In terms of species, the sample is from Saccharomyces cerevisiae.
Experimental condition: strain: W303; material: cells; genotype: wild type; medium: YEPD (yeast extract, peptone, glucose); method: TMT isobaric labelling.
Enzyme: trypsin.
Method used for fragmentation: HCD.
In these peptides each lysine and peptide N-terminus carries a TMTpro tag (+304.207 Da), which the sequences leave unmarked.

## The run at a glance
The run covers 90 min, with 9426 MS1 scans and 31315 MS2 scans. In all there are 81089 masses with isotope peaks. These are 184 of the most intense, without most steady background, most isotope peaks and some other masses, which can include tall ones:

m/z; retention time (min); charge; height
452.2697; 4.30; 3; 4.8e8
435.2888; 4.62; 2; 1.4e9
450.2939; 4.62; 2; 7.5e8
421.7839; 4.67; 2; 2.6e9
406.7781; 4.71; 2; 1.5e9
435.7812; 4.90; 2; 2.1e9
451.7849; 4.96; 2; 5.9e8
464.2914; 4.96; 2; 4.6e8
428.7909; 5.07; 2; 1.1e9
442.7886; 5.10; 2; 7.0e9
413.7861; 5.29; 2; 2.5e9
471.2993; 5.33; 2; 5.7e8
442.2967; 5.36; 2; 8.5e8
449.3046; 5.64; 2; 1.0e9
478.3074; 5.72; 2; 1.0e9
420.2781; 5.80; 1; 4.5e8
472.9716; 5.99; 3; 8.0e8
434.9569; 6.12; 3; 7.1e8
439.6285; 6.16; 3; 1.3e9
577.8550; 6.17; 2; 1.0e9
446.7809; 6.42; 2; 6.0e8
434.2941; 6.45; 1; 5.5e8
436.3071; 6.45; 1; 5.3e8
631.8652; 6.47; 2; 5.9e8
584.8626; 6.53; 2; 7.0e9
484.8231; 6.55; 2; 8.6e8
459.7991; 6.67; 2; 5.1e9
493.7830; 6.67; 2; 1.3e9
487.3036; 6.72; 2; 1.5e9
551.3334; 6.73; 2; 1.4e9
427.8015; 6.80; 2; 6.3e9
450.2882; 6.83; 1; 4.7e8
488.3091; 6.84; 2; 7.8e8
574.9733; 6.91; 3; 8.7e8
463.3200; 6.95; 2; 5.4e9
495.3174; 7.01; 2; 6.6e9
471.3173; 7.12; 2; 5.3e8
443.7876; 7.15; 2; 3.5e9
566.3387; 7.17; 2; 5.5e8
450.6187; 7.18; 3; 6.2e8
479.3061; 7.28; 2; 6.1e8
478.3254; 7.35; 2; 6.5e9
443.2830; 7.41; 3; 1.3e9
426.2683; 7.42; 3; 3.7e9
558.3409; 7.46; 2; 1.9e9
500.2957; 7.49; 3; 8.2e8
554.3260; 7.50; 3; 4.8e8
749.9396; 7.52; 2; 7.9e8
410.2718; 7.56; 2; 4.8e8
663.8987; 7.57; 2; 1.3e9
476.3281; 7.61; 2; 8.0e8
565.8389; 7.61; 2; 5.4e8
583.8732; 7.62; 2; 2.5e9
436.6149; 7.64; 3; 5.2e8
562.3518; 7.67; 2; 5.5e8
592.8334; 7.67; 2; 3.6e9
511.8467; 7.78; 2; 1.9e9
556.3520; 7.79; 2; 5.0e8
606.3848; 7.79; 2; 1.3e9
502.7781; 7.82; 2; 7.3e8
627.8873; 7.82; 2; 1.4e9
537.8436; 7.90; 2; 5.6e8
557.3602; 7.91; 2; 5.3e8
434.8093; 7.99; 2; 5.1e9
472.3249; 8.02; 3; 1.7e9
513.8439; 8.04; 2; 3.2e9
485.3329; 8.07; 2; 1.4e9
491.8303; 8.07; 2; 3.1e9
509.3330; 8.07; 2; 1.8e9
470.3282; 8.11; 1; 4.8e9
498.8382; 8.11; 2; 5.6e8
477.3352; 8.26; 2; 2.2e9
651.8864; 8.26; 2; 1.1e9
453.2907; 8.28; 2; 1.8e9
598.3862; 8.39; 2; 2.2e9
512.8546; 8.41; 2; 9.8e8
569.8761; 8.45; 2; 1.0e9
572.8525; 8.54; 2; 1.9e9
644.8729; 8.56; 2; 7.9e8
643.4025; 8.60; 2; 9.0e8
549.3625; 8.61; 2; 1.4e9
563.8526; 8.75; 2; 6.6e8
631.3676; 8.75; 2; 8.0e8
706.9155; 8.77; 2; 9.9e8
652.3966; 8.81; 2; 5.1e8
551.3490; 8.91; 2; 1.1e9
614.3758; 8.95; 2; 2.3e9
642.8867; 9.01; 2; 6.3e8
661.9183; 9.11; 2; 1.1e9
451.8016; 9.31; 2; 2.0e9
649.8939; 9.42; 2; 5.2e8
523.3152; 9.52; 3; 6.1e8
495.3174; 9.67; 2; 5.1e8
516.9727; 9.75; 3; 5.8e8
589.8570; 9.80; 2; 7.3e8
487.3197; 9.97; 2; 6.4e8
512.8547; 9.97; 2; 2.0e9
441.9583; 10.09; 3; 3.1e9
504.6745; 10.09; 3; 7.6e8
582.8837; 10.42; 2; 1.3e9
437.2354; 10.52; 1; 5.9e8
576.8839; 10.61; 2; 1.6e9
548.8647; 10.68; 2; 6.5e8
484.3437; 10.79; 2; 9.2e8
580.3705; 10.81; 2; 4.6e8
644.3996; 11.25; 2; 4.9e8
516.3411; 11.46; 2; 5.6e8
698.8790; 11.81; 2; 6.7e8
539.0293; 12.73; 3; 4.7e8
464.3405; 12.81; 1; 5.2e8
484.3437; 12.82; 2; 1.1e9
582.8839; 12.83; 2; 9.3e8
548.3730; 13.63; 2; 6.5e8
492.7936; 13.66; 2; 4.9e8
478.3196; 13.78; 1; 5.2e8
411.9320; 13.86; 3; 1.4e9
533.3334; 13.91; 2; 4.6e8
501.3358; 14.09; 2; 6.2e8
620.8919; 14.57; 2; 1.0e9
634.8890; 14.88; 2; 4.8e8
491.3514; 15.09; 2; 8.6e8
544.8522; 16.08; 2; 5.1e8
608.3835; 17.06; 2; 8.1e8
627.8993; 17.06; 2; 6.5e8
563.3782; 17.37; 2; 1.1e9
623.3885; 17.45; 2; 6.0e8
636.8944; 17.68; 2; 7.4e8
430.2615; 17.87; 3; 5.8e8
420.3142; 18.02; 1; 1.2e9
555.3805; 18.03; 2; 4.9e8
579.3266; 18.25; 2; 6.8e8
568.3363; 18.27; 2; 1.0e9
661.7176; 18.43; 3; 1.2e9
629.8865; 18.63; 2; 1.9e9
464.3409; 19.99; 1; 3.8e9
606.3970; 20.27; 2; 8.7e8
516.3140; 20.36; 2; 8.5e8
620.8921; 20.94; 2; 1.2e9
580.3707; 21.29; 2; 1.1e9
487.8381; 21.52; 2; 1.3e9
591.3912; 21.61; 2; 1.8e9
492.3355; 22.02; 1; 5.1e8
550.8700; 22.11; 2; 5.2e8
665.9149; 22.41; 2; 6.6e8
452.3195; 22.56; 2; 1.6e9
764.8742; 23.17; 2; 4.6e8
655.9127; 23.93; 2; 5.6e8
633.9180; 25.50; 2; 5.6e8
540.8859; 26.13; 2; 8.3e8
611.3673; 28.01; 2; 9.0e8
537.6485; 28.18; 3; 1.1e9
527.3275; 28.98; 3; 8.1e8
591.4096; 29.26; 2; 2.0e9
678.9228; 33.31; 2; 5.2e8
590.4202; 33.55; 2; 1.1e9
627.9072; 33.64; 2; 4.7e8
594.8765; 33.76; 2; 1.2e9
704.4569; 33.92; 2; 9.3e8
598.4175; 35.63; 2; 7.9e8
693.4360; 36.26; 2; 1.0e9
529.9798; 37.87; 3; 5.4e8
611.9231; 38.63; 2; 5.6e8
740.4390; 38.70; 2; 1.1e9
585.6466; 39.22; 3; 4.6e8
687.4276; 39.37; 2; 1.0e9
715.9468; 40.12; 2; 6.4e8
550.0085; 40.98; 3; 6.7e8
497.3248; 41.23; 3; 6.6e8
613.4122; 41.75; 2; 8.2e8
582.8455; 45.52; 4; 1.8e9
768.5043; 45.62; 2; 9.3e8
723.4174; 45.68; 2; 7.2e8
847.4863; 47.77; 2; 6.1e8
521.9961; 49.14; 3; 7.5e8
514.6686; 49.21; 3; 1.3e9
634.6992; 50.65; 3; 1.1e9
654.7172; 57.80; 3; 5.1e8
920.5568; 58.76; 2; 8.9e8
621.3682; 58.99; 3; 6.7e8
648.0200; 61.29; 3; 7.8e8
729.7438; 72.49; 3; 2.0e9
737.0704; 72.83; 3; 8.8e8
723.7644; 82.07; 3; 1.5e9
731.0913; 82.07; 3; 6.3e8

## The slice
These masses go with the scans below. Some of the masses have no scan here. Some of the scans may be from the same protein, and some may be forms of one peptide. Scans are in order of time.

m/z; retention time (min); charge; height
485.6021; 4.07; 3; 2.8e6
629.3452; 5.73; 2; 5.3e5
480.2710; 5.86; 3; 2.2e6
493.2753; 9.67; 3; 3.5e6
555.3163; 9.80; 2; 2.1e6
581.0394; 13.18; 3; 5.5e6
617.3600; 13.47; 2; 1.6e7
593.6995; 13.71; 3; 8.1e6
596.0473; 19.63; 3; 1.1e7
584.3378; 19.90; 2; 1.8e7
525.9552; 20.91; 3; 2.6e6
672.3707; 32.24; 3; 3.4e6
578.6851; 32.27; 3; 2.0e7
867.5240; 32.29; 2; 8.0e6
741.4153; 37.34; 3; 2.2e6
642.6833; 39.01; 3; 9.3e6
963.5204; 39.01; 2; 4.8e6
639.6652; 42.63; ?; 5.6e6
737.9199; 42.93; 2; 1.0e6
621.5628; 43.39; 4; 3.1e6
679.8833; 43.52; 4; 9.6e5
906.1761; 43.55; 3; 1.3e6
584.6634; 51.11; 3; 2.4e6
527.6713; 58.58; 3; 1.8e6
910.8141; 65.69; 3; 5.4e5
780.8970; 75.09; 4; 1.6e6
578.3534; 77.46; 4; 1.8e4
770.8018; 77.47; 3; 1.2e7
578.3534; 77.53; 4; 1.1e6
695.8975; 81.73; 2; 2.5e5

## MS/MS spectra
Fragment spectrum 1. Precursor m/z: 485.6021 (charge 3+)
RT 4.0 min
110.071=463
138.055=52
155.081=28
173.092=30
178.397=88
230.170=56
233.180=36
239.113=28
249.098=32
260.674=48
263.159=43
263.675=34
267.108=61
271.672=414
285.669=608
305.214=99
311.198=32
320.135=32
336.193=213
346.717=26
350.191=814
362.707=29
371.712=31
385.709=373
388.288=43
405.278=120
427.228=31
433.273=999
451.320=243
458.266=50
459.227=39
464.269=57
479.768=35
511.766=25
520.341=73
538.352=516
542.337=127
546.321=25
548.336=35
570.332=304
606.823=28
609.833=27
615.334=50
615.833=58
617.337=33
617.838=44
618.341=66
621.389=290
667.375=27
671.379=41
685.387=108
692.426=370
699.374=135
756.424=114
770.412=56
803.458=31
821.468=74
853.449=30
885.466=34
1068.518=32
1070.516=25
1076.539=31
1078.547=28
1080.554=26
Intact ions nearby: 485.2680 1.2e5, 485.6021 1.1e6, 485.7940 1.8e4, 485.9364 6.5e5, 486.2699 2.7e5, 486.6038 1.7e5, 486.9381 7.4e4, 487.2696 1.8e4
Top candidate: QHEAM[Oxidation]SK (high, 99%)
From: Prefoldin subunit 5 (GIM5, Q04493)
Fragment ions:
- b1, 433.273
- b3²⁺, 350.191
- b2²⁺, 285.669
- y2, 538.352
- imm H, 110.071
- b4²⁺, 385.709
- y4-CH4SO, 692.426
- b2, 570.332
- y3-CH4SO, 621.389
- y1, 451.320
- b3, 699.374
- a2, 542.337
- a1, 405.278
- y4, 756.424
- y3, 685.387
- whole tag, 305.214
- y5-CH4SO, 821.468
- y2-H2O, 520.341
- internal-HE, 267.108
- precursor-CH4SO³⁺, 464.269
- b4, 770.412
- y2-H2O²⁺, 260.674
- a3, 671.379
- b5²⁺, 459.227
- y6-CH4SO²⁺, 479.768
- y5, 885.466
- internal-HE-H2O, 249.098
- b5-CH4SO, 853.449
- internal-HE-CO, 239.113
- y3-H2O, 667.375
- y6²⁺, 511.766

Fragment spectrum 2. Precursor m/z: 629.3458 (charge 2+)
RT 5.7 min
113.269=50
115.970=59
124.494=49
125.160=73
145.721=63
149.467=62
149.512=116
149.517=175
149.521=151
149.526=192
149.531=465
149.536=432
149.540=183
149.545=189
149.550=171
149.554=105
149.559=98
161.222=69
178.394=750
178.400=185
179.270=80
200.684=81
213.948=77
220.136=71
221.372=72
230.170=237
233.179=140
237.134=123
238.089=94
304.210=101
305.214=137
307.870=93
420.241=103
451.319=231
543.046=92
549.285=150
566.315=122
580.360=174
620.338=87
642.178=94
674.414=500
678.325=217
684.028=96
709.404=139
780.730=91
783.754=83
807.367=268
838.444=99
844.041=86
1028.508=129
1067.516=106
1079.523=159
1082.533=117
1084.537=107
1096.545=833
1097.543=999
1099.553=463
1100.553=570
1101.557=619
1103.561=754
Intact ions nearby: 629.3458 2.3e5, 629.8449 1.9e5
Top candidate: none found

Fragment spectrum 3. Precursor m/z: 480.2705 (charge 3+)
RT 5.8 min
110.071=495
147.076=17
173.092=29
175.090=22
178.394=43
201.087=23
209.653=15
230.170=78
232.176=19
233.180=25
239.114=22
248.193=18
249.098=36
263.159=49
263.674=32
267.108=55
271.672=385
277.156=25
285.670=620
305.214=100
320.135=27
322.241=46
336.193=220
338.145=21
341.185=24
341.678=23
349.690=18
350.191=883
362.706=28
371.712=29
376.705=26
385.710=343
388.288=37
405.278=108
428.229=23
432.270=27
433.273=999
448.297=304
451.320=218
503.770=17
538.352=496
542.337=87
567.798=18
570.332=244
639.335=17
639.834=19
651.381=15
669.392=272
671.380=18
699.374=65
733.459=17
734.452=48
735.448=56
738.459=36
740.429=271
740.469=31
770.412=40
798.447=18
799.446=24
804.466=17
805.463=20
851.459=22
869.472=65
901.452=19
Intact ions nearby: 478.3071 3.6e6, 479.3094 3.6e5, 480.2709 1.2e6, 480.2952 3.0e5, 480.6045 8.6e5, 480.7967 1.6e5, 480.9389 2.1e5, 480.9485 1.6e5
Against scan 1, this peptide measures about 15.99 Da lighter. Recurring here: that scan's b2, b2²⁺, b3, b3²⁺, b4, b4²⁺, y1 and y2. Moved by the same mass, divided by the ion's charge: that scan's y3 to 669.392, y4 to 740.429, y5 to 869.472, y6²⁺ to 503.770.
Top candidate: QHEAMSK (high, 99%)
From: Prefoldin subunit 5 (GIM5, Q04493)
Fragment ions:
- b1, 433.273
- b3²⁺, 350.191
- b2²⁺, 285.670
- y2, 538.352
- imm H, 110.071
- b4²⁺, 385.710
- y3, 669.392
- y4, 740.429
- b2, 570.332
- y1, 451.320
- a1, 405.278
- whole tag, 305.214
- a2, 542.337
- b3, 699.374
- y5, 869.472
- internal-HE, 267.108
- b4, 770.412
- internal-HE-H2O, 249.098
- internal-EA-CO, 173.092
- internal-HEA-H2O, 320.135
- b4-H2O²⁺, 376.705
- b2-NH3²⁺, 277.156
- b3-H2O²⁺, 341.185
- b3-NH3²⁺, 341.678
- internal-EA, 201.087
- y5-H2O, 851.459
- internal-HE-CO, 239.114
- internal-HEA, 338.145
- b5, 901.452
- a3, 671.380
- y6²⁺, 503.770
- y3-H2O, 651.381

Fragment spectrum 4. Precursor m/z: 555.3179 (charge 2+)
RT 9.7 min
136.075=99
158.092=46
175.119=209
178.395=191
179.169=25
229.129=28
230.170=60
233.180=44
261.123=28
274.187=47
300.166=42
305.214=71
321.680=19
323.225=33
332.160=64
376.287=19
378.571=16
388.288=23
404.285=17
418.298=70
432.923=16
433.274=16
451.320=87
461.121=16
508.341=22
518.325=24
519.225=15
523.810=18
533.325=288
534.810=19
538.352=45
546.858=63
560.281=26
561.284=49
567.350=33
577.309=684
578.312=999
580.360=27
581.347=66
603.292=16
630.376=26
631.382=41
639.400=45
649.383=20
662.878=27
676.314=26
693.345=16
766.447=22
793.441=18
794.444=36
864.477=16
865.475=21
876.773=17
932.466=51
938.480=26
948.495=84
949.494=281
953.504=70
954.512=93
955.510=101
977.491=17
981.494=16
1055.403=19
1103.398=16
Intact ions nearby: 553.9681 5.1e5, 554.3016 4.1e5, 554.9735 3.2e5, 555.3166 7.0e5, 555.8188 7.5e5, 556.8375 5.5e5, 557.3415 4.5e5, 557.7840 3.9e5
Top candidate: IDPYAAR (fairly high, 95%)
From: Mitochondrial intermembrane space cysteine motif-containing protein MIX23 (MIX23, P38162)
Fragment ions:
- y5, 577.309
- b2, 533.325
- y1, 175.119
- imm Y, 136.075
- whole tag, 305.214
- b1, 418.298
- internal-PYA, 332.160
- y1-NH3, 158.092
- y3-NH3, 300.166
- y2-NH3, 229.129
- b3, 630.376
- y5-NH3, 560.281
- b4, 793.441
- b5, 864.477

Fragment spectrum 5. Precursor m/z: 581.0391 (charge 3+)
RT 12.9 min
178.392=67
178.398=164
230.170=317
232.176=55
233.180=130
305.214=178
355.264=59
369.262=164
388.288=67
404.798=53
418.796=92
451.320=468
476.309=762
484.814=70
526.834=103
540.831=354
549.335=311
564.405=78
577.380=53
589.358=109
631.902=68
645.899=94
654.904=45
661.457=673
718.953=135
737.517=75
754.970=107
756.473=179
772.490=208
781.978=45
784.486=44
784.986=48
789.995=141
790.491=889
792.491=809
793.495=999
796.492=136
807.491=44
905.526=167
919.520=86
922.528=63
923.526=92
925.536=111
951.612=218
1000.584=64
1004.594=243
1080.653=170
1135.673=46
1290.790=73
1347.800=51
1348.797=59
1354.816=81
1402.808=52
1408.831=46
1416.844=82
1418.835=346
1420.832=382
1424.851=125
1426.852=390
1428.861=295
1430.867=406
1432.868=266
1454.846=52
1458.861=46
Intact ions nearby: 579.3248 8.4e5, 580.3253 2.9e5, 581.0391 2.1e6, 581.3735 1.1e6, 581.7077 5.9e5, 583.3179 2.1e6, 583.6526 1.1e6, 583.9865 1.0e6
Top candidate: KVDEPIK (high, 99%)
From: Aspartate--tRNA ligase, cytoplasmic (DPS1, P04802)
Fragment ions:
- y4, 790.491
- b3²⁺, 476.309
- y3, 661.457
- y1, 451.320
- b4²⁺, 540.831
- y6, 1004.594
- b3, 951.612
- y4-H2O, 772.490
- whole tag, 305.214
- b4, 1080.653
- y5, 905.526
- b1²⁺, 369.262
- b5²⁺, 589.358
- b6²⁺, 645.899
- b2²⁺, 418.796
- y2, 564.405
- b1, 737.517
- b6, 1290.790

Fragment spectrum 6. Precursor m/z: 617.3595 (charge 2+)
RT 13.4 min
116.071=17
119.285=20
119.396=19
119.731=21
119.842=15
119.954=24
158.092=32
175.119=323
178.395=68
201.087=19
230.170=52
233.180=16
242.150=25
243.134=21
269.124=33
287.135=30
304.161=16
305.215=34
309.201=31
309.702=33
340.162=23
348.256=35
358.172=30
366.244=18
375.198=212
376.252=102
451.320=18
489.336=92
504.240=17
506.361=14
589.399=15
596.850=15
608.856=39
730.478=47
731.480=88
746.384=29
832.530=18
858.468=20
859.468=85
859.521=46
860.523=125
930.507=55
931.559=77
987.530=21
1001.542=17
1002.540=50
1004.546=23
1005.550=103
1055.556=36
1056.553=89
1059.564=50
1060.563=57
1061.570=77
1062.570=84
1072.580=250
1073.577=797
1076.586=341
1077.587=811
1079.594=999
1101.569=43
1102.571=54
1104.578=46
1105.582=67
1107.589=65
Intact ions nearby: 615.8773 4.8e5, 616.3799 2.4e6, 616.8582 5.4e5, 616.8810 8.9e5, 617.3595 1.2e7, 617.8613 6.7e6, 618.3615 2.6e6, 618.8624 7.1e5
Top candidate: ALQLEAER (high, 99%)
From: Aspartate--tRNA ligase, cytoplasmic (DPS1, P04802)
Fragment ions:
- y1, 175.119
- y3, 375.198
- b1, 376.252
- b2, 489.336
- b4, 730.478
- b5, 859.521
- a1, 348.256
- whole tag, 305.215
- y1-NH3, 158.092
- y3-NH3, 358.172
- y2-NH3, 287.135
- y7, 858.468
- y4, 504.240
- y2, 304.161
- a3, 589.399

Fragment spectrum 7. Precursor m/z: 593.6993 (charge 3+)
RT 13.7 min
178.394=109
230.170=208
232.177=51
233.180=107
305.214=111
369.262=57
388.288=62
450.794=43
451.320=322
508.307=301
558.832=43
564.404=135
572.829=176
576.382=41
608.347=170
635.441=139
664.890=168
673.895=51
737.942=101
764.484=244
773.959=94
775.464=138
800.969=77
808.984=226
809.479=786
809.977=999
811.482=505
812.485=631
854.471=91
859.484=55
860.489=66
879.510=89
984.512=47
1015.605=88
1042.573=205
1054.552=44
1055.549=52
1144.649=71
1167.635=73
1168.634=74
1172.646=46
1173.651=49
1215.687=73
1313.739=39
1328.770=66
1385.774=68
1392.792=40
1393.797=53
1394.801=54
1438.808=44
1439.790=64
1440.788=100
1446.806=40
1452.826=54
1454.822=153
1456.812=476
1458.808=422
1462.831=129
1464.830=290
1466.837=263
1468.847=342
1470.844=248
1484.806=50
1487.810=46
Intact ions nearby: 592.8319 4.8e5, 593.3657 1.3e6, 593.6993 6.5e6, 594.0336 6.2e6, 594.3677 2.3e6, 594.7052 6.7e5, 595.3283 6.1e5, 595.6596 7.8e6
Top candidate: KYDEALK (high, 99%)
From: Mitochondrial outer membrane protein OM45 (OM45, P16547)
Fragment ions:
- y1, 451.320
- b3²⁺, 508.307
- y4, 764.484
- y6, 1042.573
- b4²⁺, 572.829
- b5²⁺, 608.347
- b6²⁺, 664.890
- y3, 635.441
- y2, 564.404
- whole tag, 305.214
- y5, 879.510
- b3, 1015.605
- b5, 1215.687
- b4, 1144.649
- b6, 1328.770
- b1²⁺, 369.262
- b2²⁺, 450.794

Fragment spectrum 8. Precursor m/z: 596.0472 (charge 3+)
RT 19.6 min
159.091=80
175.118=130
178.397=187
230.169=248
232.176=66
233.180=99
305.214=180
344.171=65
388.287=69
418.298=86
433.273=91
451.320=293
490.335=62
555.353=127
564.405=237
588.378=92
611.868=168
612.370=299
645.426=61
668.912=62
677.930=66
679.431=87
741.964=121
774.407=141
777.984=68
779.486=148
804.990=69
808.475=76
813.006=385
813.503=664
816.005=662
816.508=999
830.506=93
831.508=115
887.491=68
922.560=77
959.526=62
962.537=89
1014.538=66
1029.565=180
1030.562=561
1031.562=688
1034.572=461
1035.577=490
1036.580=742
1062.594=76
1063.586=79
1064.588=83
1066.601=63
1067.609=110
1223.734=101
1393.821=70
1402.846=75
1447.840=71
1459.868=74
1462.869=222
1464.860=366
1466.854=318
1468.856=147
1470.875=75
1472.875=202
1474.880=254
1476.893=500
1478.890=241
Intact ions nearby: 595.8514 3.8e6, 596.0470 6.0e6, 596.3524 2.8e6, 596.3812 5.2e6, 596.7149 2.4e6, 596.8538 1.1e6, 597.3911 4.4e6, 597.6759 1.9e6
Top candidate: QKLEDLK (low, 60%) / QKIEDLK (very low, 30%)
I/L variants: identical fragment masses.
From: UPF0642 protein YBL028C (YBL028C, P38202) (or a close relative)
Fragment ions (best match):
- y1, 451.320
- y2, 564.405
- whole tag, 305.214
- b5²⁺, 611.868
- b1, 433.273
- y3, 679.431
- y4, 808.475

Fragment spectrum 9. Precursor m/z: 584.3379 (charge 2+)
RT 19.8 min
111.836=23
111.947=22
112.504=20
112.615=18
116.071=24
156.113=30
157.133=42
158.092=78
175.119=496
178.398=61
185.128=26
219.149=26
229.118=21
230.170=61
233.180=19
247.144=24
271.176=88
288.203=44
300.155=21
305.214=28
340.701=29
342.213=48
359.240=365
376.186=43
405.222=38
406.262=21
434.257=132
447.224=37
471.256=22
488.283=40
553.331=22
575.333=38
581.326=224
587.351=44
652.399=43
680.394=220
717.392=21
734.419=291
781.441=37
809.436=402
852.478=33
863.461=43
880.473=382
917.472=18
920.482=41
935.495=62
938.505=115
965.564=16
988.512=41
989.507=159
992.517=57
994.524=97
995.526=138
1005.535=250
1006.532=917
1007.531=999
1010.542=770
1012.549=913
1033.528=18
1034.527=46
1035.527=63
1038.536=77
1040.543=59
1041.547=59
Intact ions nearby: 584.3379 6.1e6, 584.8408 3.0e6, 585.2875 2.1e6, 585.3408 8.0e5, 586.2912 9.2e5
Top candidate: EFVEAIR (high, 99%)
From: Mediator of RNA polymerase II transcription subunit 10 (NUT2, Q06213)
Fragment ions:
- y1, 175.119
- b4, 809.436
- b5, 880.473
- y3, 359.240
- y6, 734.419
- b2, 581.326
- b3, 680.394
- b1, 434.257
- y2-NH3, 271.176
- y1-NH3, 158.092
- y3-NH3, 342.213
- y2, 288.203
- y5, 587.351
- a3, 652.399
- internal-FVE, 376.186
- y4, 488.283
- precursor-H2O²⁺, 575.333
- a4, 781.441
- internal-FVEA, 447.224
- a5, 852.478
- whole tag, 305.214
- a2, 553.331
- y4-NH3, 471.256
- internal-VEA, 300.155
- a1, 406.262
- y6-NH3, 717.392

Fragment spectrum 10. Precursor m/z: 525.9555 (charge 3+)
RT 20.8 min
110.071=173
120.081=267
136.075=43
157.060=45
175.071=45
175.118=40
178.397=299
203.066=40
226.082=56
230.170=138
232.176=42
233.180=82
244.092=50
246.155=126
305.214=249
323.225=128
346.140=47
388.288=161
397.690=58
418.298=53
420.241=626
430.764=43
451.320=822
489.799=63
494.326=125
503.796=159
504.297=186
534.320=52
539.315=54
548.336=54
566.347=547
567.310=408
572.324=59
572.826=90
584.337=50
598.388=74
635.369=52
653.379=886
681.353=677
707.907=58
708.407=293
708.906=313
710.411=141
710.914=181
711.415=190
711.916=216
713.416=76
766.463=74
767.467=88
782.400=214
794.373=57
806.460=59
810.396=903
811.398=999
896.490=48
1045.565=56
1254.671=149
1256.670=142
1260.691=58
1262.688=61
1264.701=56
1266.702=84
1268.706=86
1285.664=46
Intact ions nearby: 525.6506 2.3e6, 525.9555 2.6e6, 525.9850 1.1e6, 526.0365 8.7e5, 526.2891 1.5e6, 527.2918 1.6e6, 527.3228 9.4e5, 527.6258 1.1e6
Top candidate: DFNELSDK (high, 99%)
From: Mitochondrial outer membrane protein OM45 (OM45, P16547)
Fragment ions:
- b4, 810.396
- y3, 653.379
- y1, 451.320
- b3, 681.353
- b1, 420.241
- y2, 566.347
- b2, 567.310
- imm F, 120.081
- whole tag, 305.214
- a4, 782.400
- y4, 766.463
- internal-NE-H2O, 226.082
- y2-H2O, 548.336
- a2, 539.315
- y3-H2O, 635.369
- internal-NE, 244.092
- internal-SD-CO, 175.071
- internal-SD, 203.066

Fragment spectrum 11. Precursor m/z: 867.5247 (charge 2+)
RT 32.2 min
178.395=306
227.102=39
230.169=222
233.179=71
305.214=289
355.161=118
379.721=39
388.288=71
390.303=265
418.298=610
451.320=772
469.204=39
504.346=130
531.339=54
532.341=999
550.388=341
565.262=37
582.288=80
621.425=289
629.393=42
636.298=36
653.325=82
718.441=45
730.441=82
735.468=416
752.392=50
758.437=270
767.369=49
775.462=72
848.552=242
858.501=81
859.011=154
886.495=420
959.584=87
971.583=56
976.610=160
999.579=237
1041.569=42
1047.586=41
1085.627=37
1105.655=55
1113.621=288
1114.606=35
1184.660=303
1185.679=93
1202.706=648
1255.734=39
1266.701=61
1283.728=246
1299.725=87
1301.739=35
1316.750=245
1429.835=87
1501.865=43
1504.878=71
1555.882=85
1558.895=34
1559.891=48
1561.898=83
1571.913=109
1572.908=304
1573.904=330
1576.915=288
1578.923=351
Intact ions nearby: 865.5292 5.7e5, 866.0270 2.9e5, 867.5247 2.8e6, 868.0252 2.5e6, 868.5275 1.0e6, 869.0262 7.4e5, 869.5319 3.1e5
Top candidate: LNPEQLNAVK (high, 99%)
From: Prefoldin subunit 5 (GIM5, Q04493)
Fragment ions:
- b2, 532.341
- y1, 451.320
- y8, 1202.706
- b1, 418.298
- b5, 886.495
- y4, 735.468
- y2, 550.388
- b8, 1184.660
- y3, 621.425
- whole tag, 305.214
- b7, 1113.621
- b4, 758.437
- a1, 390.303
- b9, 1283.728
- y9, 1316.750
- y5, 848.552
- b6, 999.579
- y6, 976.610
- precursor-NH3²⁺, 859.011
- a2, 504.346
- internal-PEQ, 355.161
- y8-NH3, 1185.679
- y6-NH3, 959.584
- y9-NH3, 1299.725
- a4, 730.441
- internal-PEQLNA, 653.325
- a5, 858.501
- internal-PEQLN, 582.288
- b9-NH3, 1266.701
- a6, 971.583
- y7, 1105.655
- y4-NH3, 718.441
- b3, 629.393
- internal-PE, 227.102
- a9, 1255.734
- internal-NPEQ, 469.204
- a7, 1085.627

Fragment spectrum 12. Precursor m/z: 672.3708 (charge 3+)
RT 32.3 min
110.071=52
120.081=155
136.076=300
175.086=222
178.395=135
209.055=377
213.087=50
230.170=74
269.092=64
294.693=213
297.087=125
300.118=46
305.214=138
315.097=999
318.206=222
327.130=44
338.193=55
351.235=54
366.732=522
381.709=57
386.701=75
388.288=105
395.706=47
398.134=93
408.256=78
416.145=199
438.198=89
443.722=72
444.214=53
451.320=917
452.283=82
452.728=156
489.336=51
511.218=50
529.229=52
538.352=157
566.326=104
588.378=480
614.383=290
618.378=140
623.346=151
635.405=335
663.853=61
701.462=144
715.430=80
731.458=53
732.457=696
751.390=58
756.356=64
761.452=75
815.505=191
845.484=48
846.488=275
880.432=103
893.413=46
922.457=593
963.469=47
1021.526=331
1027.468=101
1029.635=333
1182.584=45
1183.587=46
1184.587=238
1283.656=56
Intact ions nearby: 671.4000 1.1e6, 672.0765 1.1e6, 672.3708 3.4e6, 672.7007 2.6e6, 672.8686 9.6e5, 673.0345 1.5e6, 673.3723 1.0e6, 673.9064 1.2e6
Top candidate: FNGPSDVYVPPSK (fairly high, 90%)
From: Protein FAF1 (FAF1, P40546)
Fragment ions:
- y1, 451.320
- y4, 732.457
- b6, 922.457
- y4²⁺, 366.732
- y3, 635.405
- b7, 1021.526
- imm Y, 136.076
- b8, 1184.587
- y3²⁺, 318.206
- y2, 538.352
- imm F, 120.081
- b3, 623.346
- y3-NH3, 618.378
- whole tag, 305.214
- b2, 566.326
- b1, 452.283
- y4-NH3, 715.430
- b9, 1283.656
- internal-PSD, 300.118

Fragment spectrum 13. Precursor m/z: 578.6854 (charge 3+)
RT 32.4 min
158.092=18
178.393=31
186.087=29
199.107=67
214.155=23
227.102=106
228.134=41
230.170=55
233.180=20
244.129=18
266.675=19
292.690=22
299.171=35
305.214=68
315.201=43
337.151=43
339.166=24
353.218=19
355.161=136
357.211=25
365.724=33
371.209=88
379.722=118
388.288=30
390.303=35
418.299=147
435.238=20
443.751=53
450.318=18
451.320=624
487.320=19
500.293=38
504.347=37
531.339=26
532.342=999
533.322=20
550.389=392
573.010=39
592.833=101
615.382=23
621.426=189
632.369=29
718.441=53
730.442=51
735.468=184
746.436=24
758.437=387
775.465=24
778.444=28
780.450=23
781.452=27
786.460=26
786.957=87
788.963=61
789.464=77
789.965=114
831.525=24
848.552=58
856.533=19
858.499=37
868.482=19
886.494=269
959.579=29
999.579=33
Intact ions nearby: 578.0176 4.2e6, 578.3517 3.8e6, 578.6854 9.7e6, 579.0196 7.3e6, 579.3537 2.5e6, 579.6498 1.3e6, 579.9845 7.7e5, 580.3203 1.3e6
Same neutral mass as scan 11, in a different charge state and at about the same time. The peaks in common include scan 11's b4, b5, b6, y1, y2, y3, y4 and y5.
Top candidate: LNPEQLNAVK (high, 99%)
From: Prefoldin subunit 5 (GIM5, Q04493)
Fragment ions:
- b2, 532.342
- y1, 451.320
- y2, 550.389
- b4, 758.437
- b5, 886.494
- y3, 621.426
- y4, 735.468
- b1, 418.299
- internal-PEQ, 355.161
- internal-PE, 227.102
- whole tag, 305.214
- internal-PE-CO, 199.107
- y5, 848.552
- y4-NH3, 718.441
- a4, 730.442
- internal-PEQ-H2O, 337.151
- internal-LN, 228.134
- precursor-NH3³⁺, 573.010
- a2, 504.347
- a5, 858.499
- a1, 390.303
- internal-LNA, 299.171
- b6, 999.579
- y6-NH3, 959.579
- internal-NA, 186.087
- y5-NH3, 831.525
- b5-H2O, 868.482
- internal-NA-CO, 158.092

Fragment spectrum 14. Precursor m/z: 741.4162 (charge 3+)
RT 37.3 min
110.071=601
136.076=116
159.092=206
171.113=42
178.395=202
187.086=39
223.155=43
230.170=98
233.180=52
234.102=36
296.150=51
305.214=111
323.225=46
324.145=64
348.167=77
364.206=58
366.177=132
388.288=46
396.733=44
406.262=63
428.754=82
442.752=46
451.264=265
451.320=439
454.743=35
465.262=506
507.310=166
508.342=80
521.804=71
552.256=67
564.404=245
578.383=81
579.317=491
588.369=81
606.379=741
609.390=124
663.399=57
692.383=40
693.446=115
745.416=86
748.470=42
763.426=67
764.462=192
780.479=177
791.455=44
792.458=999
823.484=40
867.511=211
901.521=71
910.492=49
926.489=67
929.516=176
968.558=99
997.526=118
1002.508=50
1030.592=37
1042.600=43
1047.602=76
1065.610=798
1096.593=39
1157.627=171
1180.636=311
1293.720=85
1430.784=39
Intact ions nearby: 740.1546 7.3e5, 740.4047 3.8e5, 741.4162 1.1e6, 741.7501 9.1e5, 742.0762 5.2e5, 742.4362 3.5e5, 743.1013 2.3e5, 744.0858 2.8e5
Top candidate: TTVWHIDPTSSELK (high, 99%)
From: Anthranilate phosphoribosyltransferase (TRP4, P07285)
Fragment ions:
- b4, 792.458
- y7, 1065.610
- b3, 606.379
- imm H, 110.071
- b5²⁺, 465.262
- b7²⁺, 579.317
- y1, 451.320
- y8, 1180.636
- y2, 564.404
- y5, 867.511
- imm W, 159.092
- a4, 764.462
- y4, 780.479
- b5, 929.516
- b7, 1157.627
- b2, 507.310
- internal-HID, 366.177
- y3, 693.446
- whole tag, 305.214
- y6, 968.558
- y9, 1293.720
- b3-H2O, 588.369
- a3, 578.383
- y7-H2O, 1047.602
- a5, 901.521
- b6²⁺, 521.804
- internal-WHID, 552.256
- internal-WH, 324.145
- b1, 406.262
- internal-WH-CO, 296.150
- b6, 1042.600
- y10, 1430.784

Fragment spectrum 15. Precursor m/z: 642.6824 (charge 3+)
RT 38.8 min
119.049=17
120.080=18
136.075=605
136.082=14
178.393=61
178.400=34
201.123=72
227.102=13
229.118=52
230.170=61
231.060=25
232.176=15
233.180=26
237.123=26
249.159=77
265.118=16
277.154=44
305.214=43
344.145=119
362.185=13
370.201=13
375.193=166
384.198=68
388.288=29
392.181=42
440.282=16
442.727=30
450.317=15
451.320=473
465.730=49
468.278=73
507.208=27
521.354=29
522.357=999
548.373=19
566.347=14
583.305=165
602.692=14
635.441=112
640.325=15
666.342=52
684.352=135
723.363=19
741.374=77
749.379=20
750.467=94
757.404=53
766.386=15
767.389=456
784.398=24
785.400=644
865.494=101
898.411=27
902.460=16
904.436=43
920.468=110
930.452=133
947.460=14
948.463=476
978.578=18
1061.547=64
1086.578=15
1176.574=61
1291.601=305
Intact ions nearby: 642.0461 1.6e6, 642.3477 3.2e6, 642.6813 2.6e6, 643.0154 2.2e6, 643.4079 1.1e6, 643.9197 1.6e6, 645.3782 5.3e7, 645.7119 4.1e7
Top candidate: YDTTYLDDIAK (high, 99%)
From: Repressible acid phosphatase (PHO5, P00635) (or a close relative)
Fragment ions:
- y2, 522.357
- b4, 785.400
- imm Y, 136.075
- b5, 948.463
- y1, 451.320
- b4-H2O, 767.389
- b8, 1291.601
- b2, 583.305
- b3, 684.352
- b5-H2O, 930.452
- internal-LDD, 344.145
- y3, 635.441
- a5, 920.468
- y5, 865.494
- y4, 750.467
- internal-YL-CO, 249.159
- b1, 468.278
- internal-LD-CO, 201.123
- b6, 1061.547
- b7, 1176.574
- a4, 757.404
- b3-H2O, 666.342
- internal-LD, 229.118
- internal-YL, 277.154
- whole tag, 305.214
- internal-YLD, 392.181
- internal-YLDD, 507.208
- internal-TY-CO, 237.123
- internal-DD, 231.060
- y6, 978.578
- internal-TY, 265.118
- a1, 440.282

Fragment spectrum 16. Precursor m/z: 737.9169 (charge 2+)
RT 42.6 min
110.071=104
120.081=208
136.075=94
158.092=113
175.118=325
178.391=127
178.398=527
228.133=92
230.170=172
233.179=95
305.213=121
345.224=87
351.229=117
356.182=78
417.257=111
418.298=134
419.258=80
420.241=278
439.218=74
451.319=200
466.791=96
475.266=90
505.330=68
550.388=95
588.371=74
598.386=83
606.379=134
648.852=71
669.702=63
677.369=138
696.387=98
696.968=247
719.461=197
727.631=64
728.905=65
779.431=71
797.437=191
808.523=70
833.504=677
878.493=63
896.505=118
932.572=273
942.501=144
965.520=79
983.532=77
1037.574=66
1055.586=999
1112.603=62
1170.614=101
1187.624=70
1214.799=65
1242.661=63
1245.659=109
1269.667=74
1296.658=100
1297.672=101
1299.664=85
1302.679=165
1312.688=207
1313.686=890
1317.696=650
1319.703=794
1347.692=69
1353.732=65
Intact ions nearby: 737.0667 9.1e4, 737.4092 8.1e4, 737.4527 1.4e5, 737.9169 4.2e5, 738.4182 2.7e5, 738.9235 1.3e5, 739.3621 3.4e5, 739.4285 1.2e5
Top candidate: DIYTVSFGIR (high, 99%)
From: 2-methoxy-6-polyprenyl-1,4-benzoquinol methylase, mitochondrial (COQ5, P49017)
Fragment ions:
- y9, 1055.586
- y1, 175.118
- b1, 420.241
- imm F, 120.081
- b4, 797.437
- y8, 942.501
- whole tag, 305.213
- b5, 896.505
- y1-NH3, 158.092
- b3, 696.387
- imm Y, 136.075
- y4-NH3, 475.266
- y3, 345.224
- b6-H2O, 965.520
- b6, 983.532
- b8, 1187.624
- a2, 505.330
- y9-H2O, 1037.574
- precursor-H2O²⁺, 728.905
- b5-H2O, 878.493

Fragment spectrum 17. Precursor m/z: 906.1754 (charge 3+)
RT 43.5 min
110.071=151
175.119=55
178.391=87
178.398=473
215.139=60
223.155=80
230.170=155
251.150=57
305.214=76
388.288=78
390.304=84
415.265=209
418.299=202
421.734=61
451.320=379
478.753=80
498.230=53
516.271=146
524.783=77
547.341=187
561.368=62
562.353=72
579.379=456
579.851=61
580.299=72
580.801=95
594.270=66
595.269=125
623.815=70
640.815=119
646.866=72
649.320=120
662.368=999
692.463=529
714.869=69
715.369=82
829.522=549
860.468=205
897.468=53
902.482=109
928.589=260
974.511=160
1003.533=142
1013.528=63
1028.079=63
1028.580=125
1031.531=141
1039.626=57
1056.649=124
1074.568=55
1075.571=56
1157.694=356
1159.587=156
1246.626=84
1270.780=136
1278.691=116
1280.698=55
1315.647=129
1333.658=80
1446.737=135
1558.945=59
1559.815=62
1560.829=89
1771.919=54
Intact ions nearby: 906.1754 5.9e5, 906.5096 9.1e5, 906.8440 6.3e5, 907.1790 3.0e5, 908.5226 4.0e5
Top candidate: LEDPTNGQSSIITQVHLQK (high, 99%)
From: Transaminated amino acid decarboxylase (ARO10, Q06408)
Fragment ions:
- b3, 662.368
- y4, 829.522
- y3, 692.463
- y2, 579.379
- y1, 451.320
- y7, 1157.694
- y5, 928.589
- y4²⁺, 415.265
- b5, 860.468
- b1, 418.299
- b2, 547.341
- b6, 974.511
- b8, 1159.587
- imm H, 110.071
- a7, 1003.533
- b7, 1031.531
- y8, 1270.780
- b11, 1446.737
- b10-H2O, 1315.647
- y16²⁺+i, 1028.580
- y6, 1056.649
- b12+i, 1560.829
- a1, 390.304
- b9, 1246.626
- b10, 1333.658
- internal-HL-CO, 223.155
- whole tag, 305.214
- y2-NH3, 562.353
- b7-H2O, 1013.528
- y16²⁺, 1028.079
- y2-H2O, 561.368
- b12, 1559.815
- internal-IT, 215.139
- internal-HL, 251.150
- y6-NH3, 1039.626
- b14-NH3, 1771.919
- internal-PTNGQ, 498.230

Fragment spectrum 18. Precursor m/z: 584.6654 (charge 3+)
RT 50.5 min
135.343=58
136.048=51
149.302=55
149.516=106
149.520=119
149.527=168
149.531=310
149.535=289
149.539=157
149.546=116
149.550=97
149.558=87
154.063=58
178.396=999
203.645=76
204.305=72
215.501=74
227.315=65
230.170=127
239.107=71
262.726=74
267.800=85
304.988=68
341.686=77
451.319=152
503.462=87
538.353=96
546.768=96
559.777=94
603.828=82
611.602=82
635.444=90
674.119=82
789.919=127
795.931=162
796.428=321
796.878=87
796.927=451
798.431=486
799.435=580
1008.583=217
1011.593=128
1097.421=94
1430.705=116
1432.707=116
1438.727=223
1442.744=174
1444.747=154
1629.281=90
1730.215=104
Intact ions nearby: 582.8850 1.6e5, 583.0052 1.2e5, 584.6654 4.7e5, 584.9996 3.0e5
Top candidate: no peptide assigned

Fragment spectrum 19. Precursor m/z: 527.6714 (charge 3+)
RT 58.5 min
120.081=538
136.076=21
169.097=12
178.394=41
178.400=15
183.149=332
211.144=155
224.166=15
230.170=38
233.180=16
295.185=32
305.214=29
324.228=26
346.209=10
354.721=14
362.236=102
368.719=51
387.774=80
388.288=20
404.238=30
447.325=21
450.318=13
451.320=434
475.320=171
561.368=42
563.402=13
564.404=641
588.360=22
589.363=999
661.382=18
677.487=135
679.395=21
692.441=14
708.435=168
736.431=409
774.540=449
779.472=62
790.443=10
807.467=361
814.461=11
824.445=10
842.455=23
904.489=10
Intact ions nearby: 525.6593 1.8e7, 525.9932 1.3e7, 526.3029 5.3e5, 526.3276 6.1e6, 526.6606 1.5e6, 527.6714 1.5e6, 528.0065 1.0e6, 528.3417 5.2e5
Top candidate: GINFAPILK (high, 99%)
From: Transaminated amino acid decarboxylase (ARO10, Q06408)
Fragment ions:
- b3, 589.363
- y2, 564.404
- imm F, 120.081
- y4, 774.540
- y1, 451.320
- b4, 736.431
- b5, 807.467
- internal-PI-CO, 183.149
- b2, 475.320
- a4, 708.435
- internal-PI, 211.144
- y3, 677.487
- b1, 362.236
- y4²⁺, 387.774
- a5, 779.472
- a3, 561.368
- whole tag, 305.214
- internal-PIL, 324.228
- a2, 447.325
- internal-AP, 169.097
- b5-NH3, 790.443

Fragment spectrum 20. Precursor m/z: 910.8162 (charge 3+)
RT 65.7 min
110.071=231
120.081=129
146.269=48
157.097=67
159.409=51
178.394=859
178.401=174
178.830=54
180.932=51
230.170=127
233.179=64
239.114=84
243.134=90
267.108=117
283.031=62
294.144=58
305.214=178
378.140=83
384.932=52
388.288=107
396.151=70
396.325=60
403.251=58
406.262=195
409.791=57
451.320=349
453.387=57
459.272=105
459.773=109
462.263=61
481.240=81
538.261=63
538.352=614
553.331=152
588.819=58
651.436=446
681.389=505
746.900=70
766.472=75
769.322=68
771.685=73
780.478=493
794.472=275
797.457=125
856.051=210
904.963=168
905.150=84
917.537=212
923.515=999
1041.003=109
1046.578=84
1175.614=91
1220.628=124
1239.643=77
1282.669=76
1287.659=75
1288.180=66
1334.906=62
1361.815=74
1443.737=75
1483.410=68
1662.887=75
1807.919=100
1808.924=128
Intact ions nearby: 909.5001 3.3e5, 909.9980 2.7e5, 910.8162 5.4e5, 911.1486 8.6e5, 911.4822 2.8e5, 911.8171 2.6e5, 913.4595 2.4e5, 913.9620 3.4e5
Top candidate: TFQLEPSMFGLEEHELSK (high, 99%)
From: Anthranilate phosphoribosyltransferase (TRP4, P07285)
Fragment ions:
- b5, 923.515
- y2, 538.352
- b3, 681.389
- y4, 780.478
- y3, 651.436
- y1, 451.320
- b4, 794.472
- imm H, 110.071
- y5, 917.537
- b1, 406.262
- whole tag, 305.214
- b2, 553.331
- imm F, 120.081
- y13+i, 1808.924
- b8-H2O, 1220.628
- internal-EH, 267.108
- y5²⁺+i, 459.773
- y5²⁺, 459.272
- y13, 1807.919
- y7, 1175.614
- internal-LE, 243.134
- y6, 1046.578
- internal-EH-CO, 239.114
- internal-EEH-H2O, 378.140
- y10²⁺, 746.900
- internal-EEH, 396.151

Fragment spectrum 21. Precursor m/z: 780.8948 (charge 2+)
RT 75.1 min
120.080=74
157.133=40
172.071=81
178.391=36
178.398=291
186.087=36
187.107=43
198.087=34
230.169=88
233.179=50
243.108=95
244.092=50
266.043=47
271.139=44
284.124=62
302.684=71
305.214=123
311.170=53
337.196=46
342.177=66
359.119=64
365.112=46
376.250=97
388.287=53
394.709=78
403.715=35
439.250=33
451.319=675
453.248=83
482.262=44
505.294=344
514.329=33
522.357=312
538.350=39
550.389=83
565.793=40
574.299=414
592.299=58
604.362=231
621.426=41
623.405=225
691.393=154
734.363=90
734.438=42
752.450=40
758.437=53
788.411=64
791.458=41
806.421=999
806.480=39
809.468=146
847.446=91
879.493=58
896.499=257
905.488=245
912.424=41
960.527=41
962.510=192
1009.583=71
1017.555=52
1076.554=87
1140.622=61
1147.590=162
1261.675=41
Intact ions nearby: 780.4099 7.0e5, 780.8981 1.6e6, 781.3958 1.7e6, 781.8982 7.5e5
Top candidate: no reliable match

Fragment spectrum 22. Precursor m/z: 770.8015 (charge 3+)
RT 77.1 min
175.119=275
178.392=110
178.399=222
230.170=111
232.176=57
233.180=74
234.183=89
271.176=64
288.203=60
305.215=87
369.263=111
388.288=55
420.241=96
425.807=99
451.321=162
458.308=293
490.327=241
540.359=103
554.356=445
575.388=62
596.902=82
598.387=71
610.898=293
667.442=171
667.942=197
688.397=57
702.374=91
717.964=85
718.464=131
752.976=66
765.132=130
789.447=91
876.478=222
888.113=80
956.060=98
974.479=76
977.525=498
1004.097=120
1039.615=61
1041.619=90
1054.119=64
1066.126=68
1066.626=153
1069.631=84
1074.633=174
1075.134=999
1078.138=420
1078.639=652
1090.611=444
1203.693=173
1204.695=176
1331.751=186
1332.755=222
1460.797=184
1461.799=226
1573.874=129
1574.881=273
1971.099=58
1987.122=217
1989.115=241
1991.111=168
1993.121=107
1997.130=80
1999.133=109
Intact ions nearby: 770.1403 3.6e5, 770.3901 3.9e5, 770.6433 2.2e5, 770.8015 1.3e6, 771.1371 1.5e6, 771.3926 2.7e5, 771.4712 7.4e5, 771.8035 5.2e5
Top candidate: KIEQILTSTTEGILR (high, 99%)
From: Mitochondrial intermembrane space cysteine motif-containing protein MIX23 (MIX23, P38162)
Fragment ions:
- y9, 977.525
- b4²⁺, 554.356
- y10, 1090.611
- y4, 458.308
- b5²⁺, 610.898
- y1, 175.119
- b3²⁺, 490.327
- y13+i, 1461.799
- y8, 876.478
- y12+i, 1332.755
- b6²⁺+i, 667.942
- y12, 1331.751
- y13, 1460.797
- y11+i, 1204.695
- y11, 1203.693
- b6²⁺, 667.442
- b7²⁺+i, 718.464
- precursor-NH3³⁺, 765.132
- y14, 1573.874
- b1²⁺, 369.263
- b2²⁺, 425.807
- y7, 789.447
- whole tag, 305.215
- b7²⁺, 717.964
- y2-NH3, 271.176
- y2, 288.203
- y6, 688.397

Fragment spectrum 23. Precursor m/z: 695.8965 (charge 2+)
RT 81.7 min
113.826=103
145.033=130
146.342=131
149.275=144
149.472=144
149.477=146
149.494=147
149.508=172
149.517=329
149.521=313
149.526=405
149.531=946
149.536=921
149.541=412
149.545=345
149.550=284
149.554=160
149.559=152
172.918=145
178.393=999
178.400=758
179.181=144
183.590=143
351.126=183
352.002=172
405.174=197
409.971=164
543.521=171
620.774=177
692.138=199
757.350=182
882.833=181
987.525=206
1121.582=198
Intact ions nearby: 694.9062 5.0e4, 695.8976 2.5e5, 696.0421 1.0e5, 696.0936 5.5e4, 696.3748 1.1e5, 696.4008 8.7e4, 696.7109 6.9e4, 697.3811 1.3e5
Top candidate: unknown

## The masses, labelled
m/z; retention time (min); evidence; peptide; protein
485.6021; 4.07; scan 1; QHEAM[Oxidation]SK; GIM5
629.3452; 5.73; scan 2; no label; -
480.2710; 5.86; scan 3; QHEAMSK; GIM5
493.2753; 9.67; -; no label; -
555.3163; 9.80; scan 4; IDPYAAR; MIX23
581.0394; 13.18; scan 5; KVDEPIK; DPS1
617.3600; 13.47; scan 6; ALQLEAER; DPS1
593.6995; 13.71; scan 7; KYDEALK; OM45
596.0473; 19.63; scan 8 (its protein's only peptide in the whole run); QKLEDLK (I or L uncertain); YBL028C (or a close relative) (rests on one peptide)
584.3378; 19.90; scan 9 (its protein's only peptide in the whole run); EFVEAIR; NUT2 (rests on one peptide)
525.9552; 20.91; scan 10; DFNELSDK; OM45
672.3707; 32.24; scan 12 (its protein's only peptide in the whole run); FNGPSDVYVPPSK; FAF1 (rests on one peptide)
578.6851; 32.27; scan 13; LNPEQLNAVK; GIM5
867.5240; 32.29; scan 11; LNPEQLNAVK; GIM5
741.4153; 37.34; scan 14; TTVWHIDPTSSELK; TRP4
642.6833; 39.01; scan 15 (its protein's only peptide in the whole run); YDTTYLDDIAK; PHO5 (or a close relative) (rests on one peptide)
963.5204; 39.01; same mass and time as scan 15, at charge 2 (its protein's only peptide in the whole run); YDTTYLDDIAK; PHO5 (or a close relative) (rests on one peptide)
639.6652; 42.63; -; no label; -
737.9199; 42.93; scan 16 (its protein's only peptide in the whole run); DIYTVSFGIR; COQ5 (rests on one peptide)
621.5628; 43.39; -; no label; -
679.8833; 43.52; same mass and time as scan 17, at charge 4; LEDPTNGQSSIITQVHLQK; ARO10
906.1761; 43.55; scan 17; LEDPTNGQSSIITQVHLQK; ARO10
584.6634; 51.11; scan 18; no label; -
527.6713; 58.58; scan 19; GINFAPILK; ARO10
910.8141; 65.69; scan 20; TFQLEPSMFGLEEHELSK; TRP4
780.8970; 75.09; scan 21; no label; -
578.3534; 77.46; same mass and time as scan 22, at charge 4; KIEQILTSTTEGILR; MIX23
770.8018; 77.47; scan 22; KIEQILTSTTEGILR; MIX23
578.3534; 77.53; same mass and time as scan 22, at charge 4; KIEQILTSTTEGILR; MIX23
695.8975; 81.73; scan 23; no label; -

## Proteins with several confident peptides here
- Scans 1, 3, 11 and 13: 2 peptides of Prefoldin subunit 5 (GIM5, Q04493). These scans cover residues 11-20 and 144-150 of its 163 residues.
- Scans 4 and 22: 2 peptides of Mitochondrial intermembrane space cysteine motif-containing protein MIX23 (MIX23, P38162). These scans cover residues 130-136 and 161-175 of its 196 residues.
- Scans 5 and 6: 2 peptides of Aspartate--tRNA ligase, cytoplasmic (DPS1, P04802). These scans cover residues 51-58 and 174-180 of its 557 residues.
- Scans 7 and 10: 2 peptides of Mitochondrial outer membrane protein OM45 (OM45, P16547). These scans cover residues 181-188 and 361-367 of its 393 residues.
- Scans 14 and 20: 2 peptides of Anthranilate phosphoribosyltransferase (TRP4, P07285). These scans cover residues 266-279 and 282-299 of its 380 residues.
- Scans 17 and 19: 2 peptides of Transaminated amino acid decarboxylase (ARO10, Q06408). These scans cover residues 373-381 and 410-428 of its 635 residues.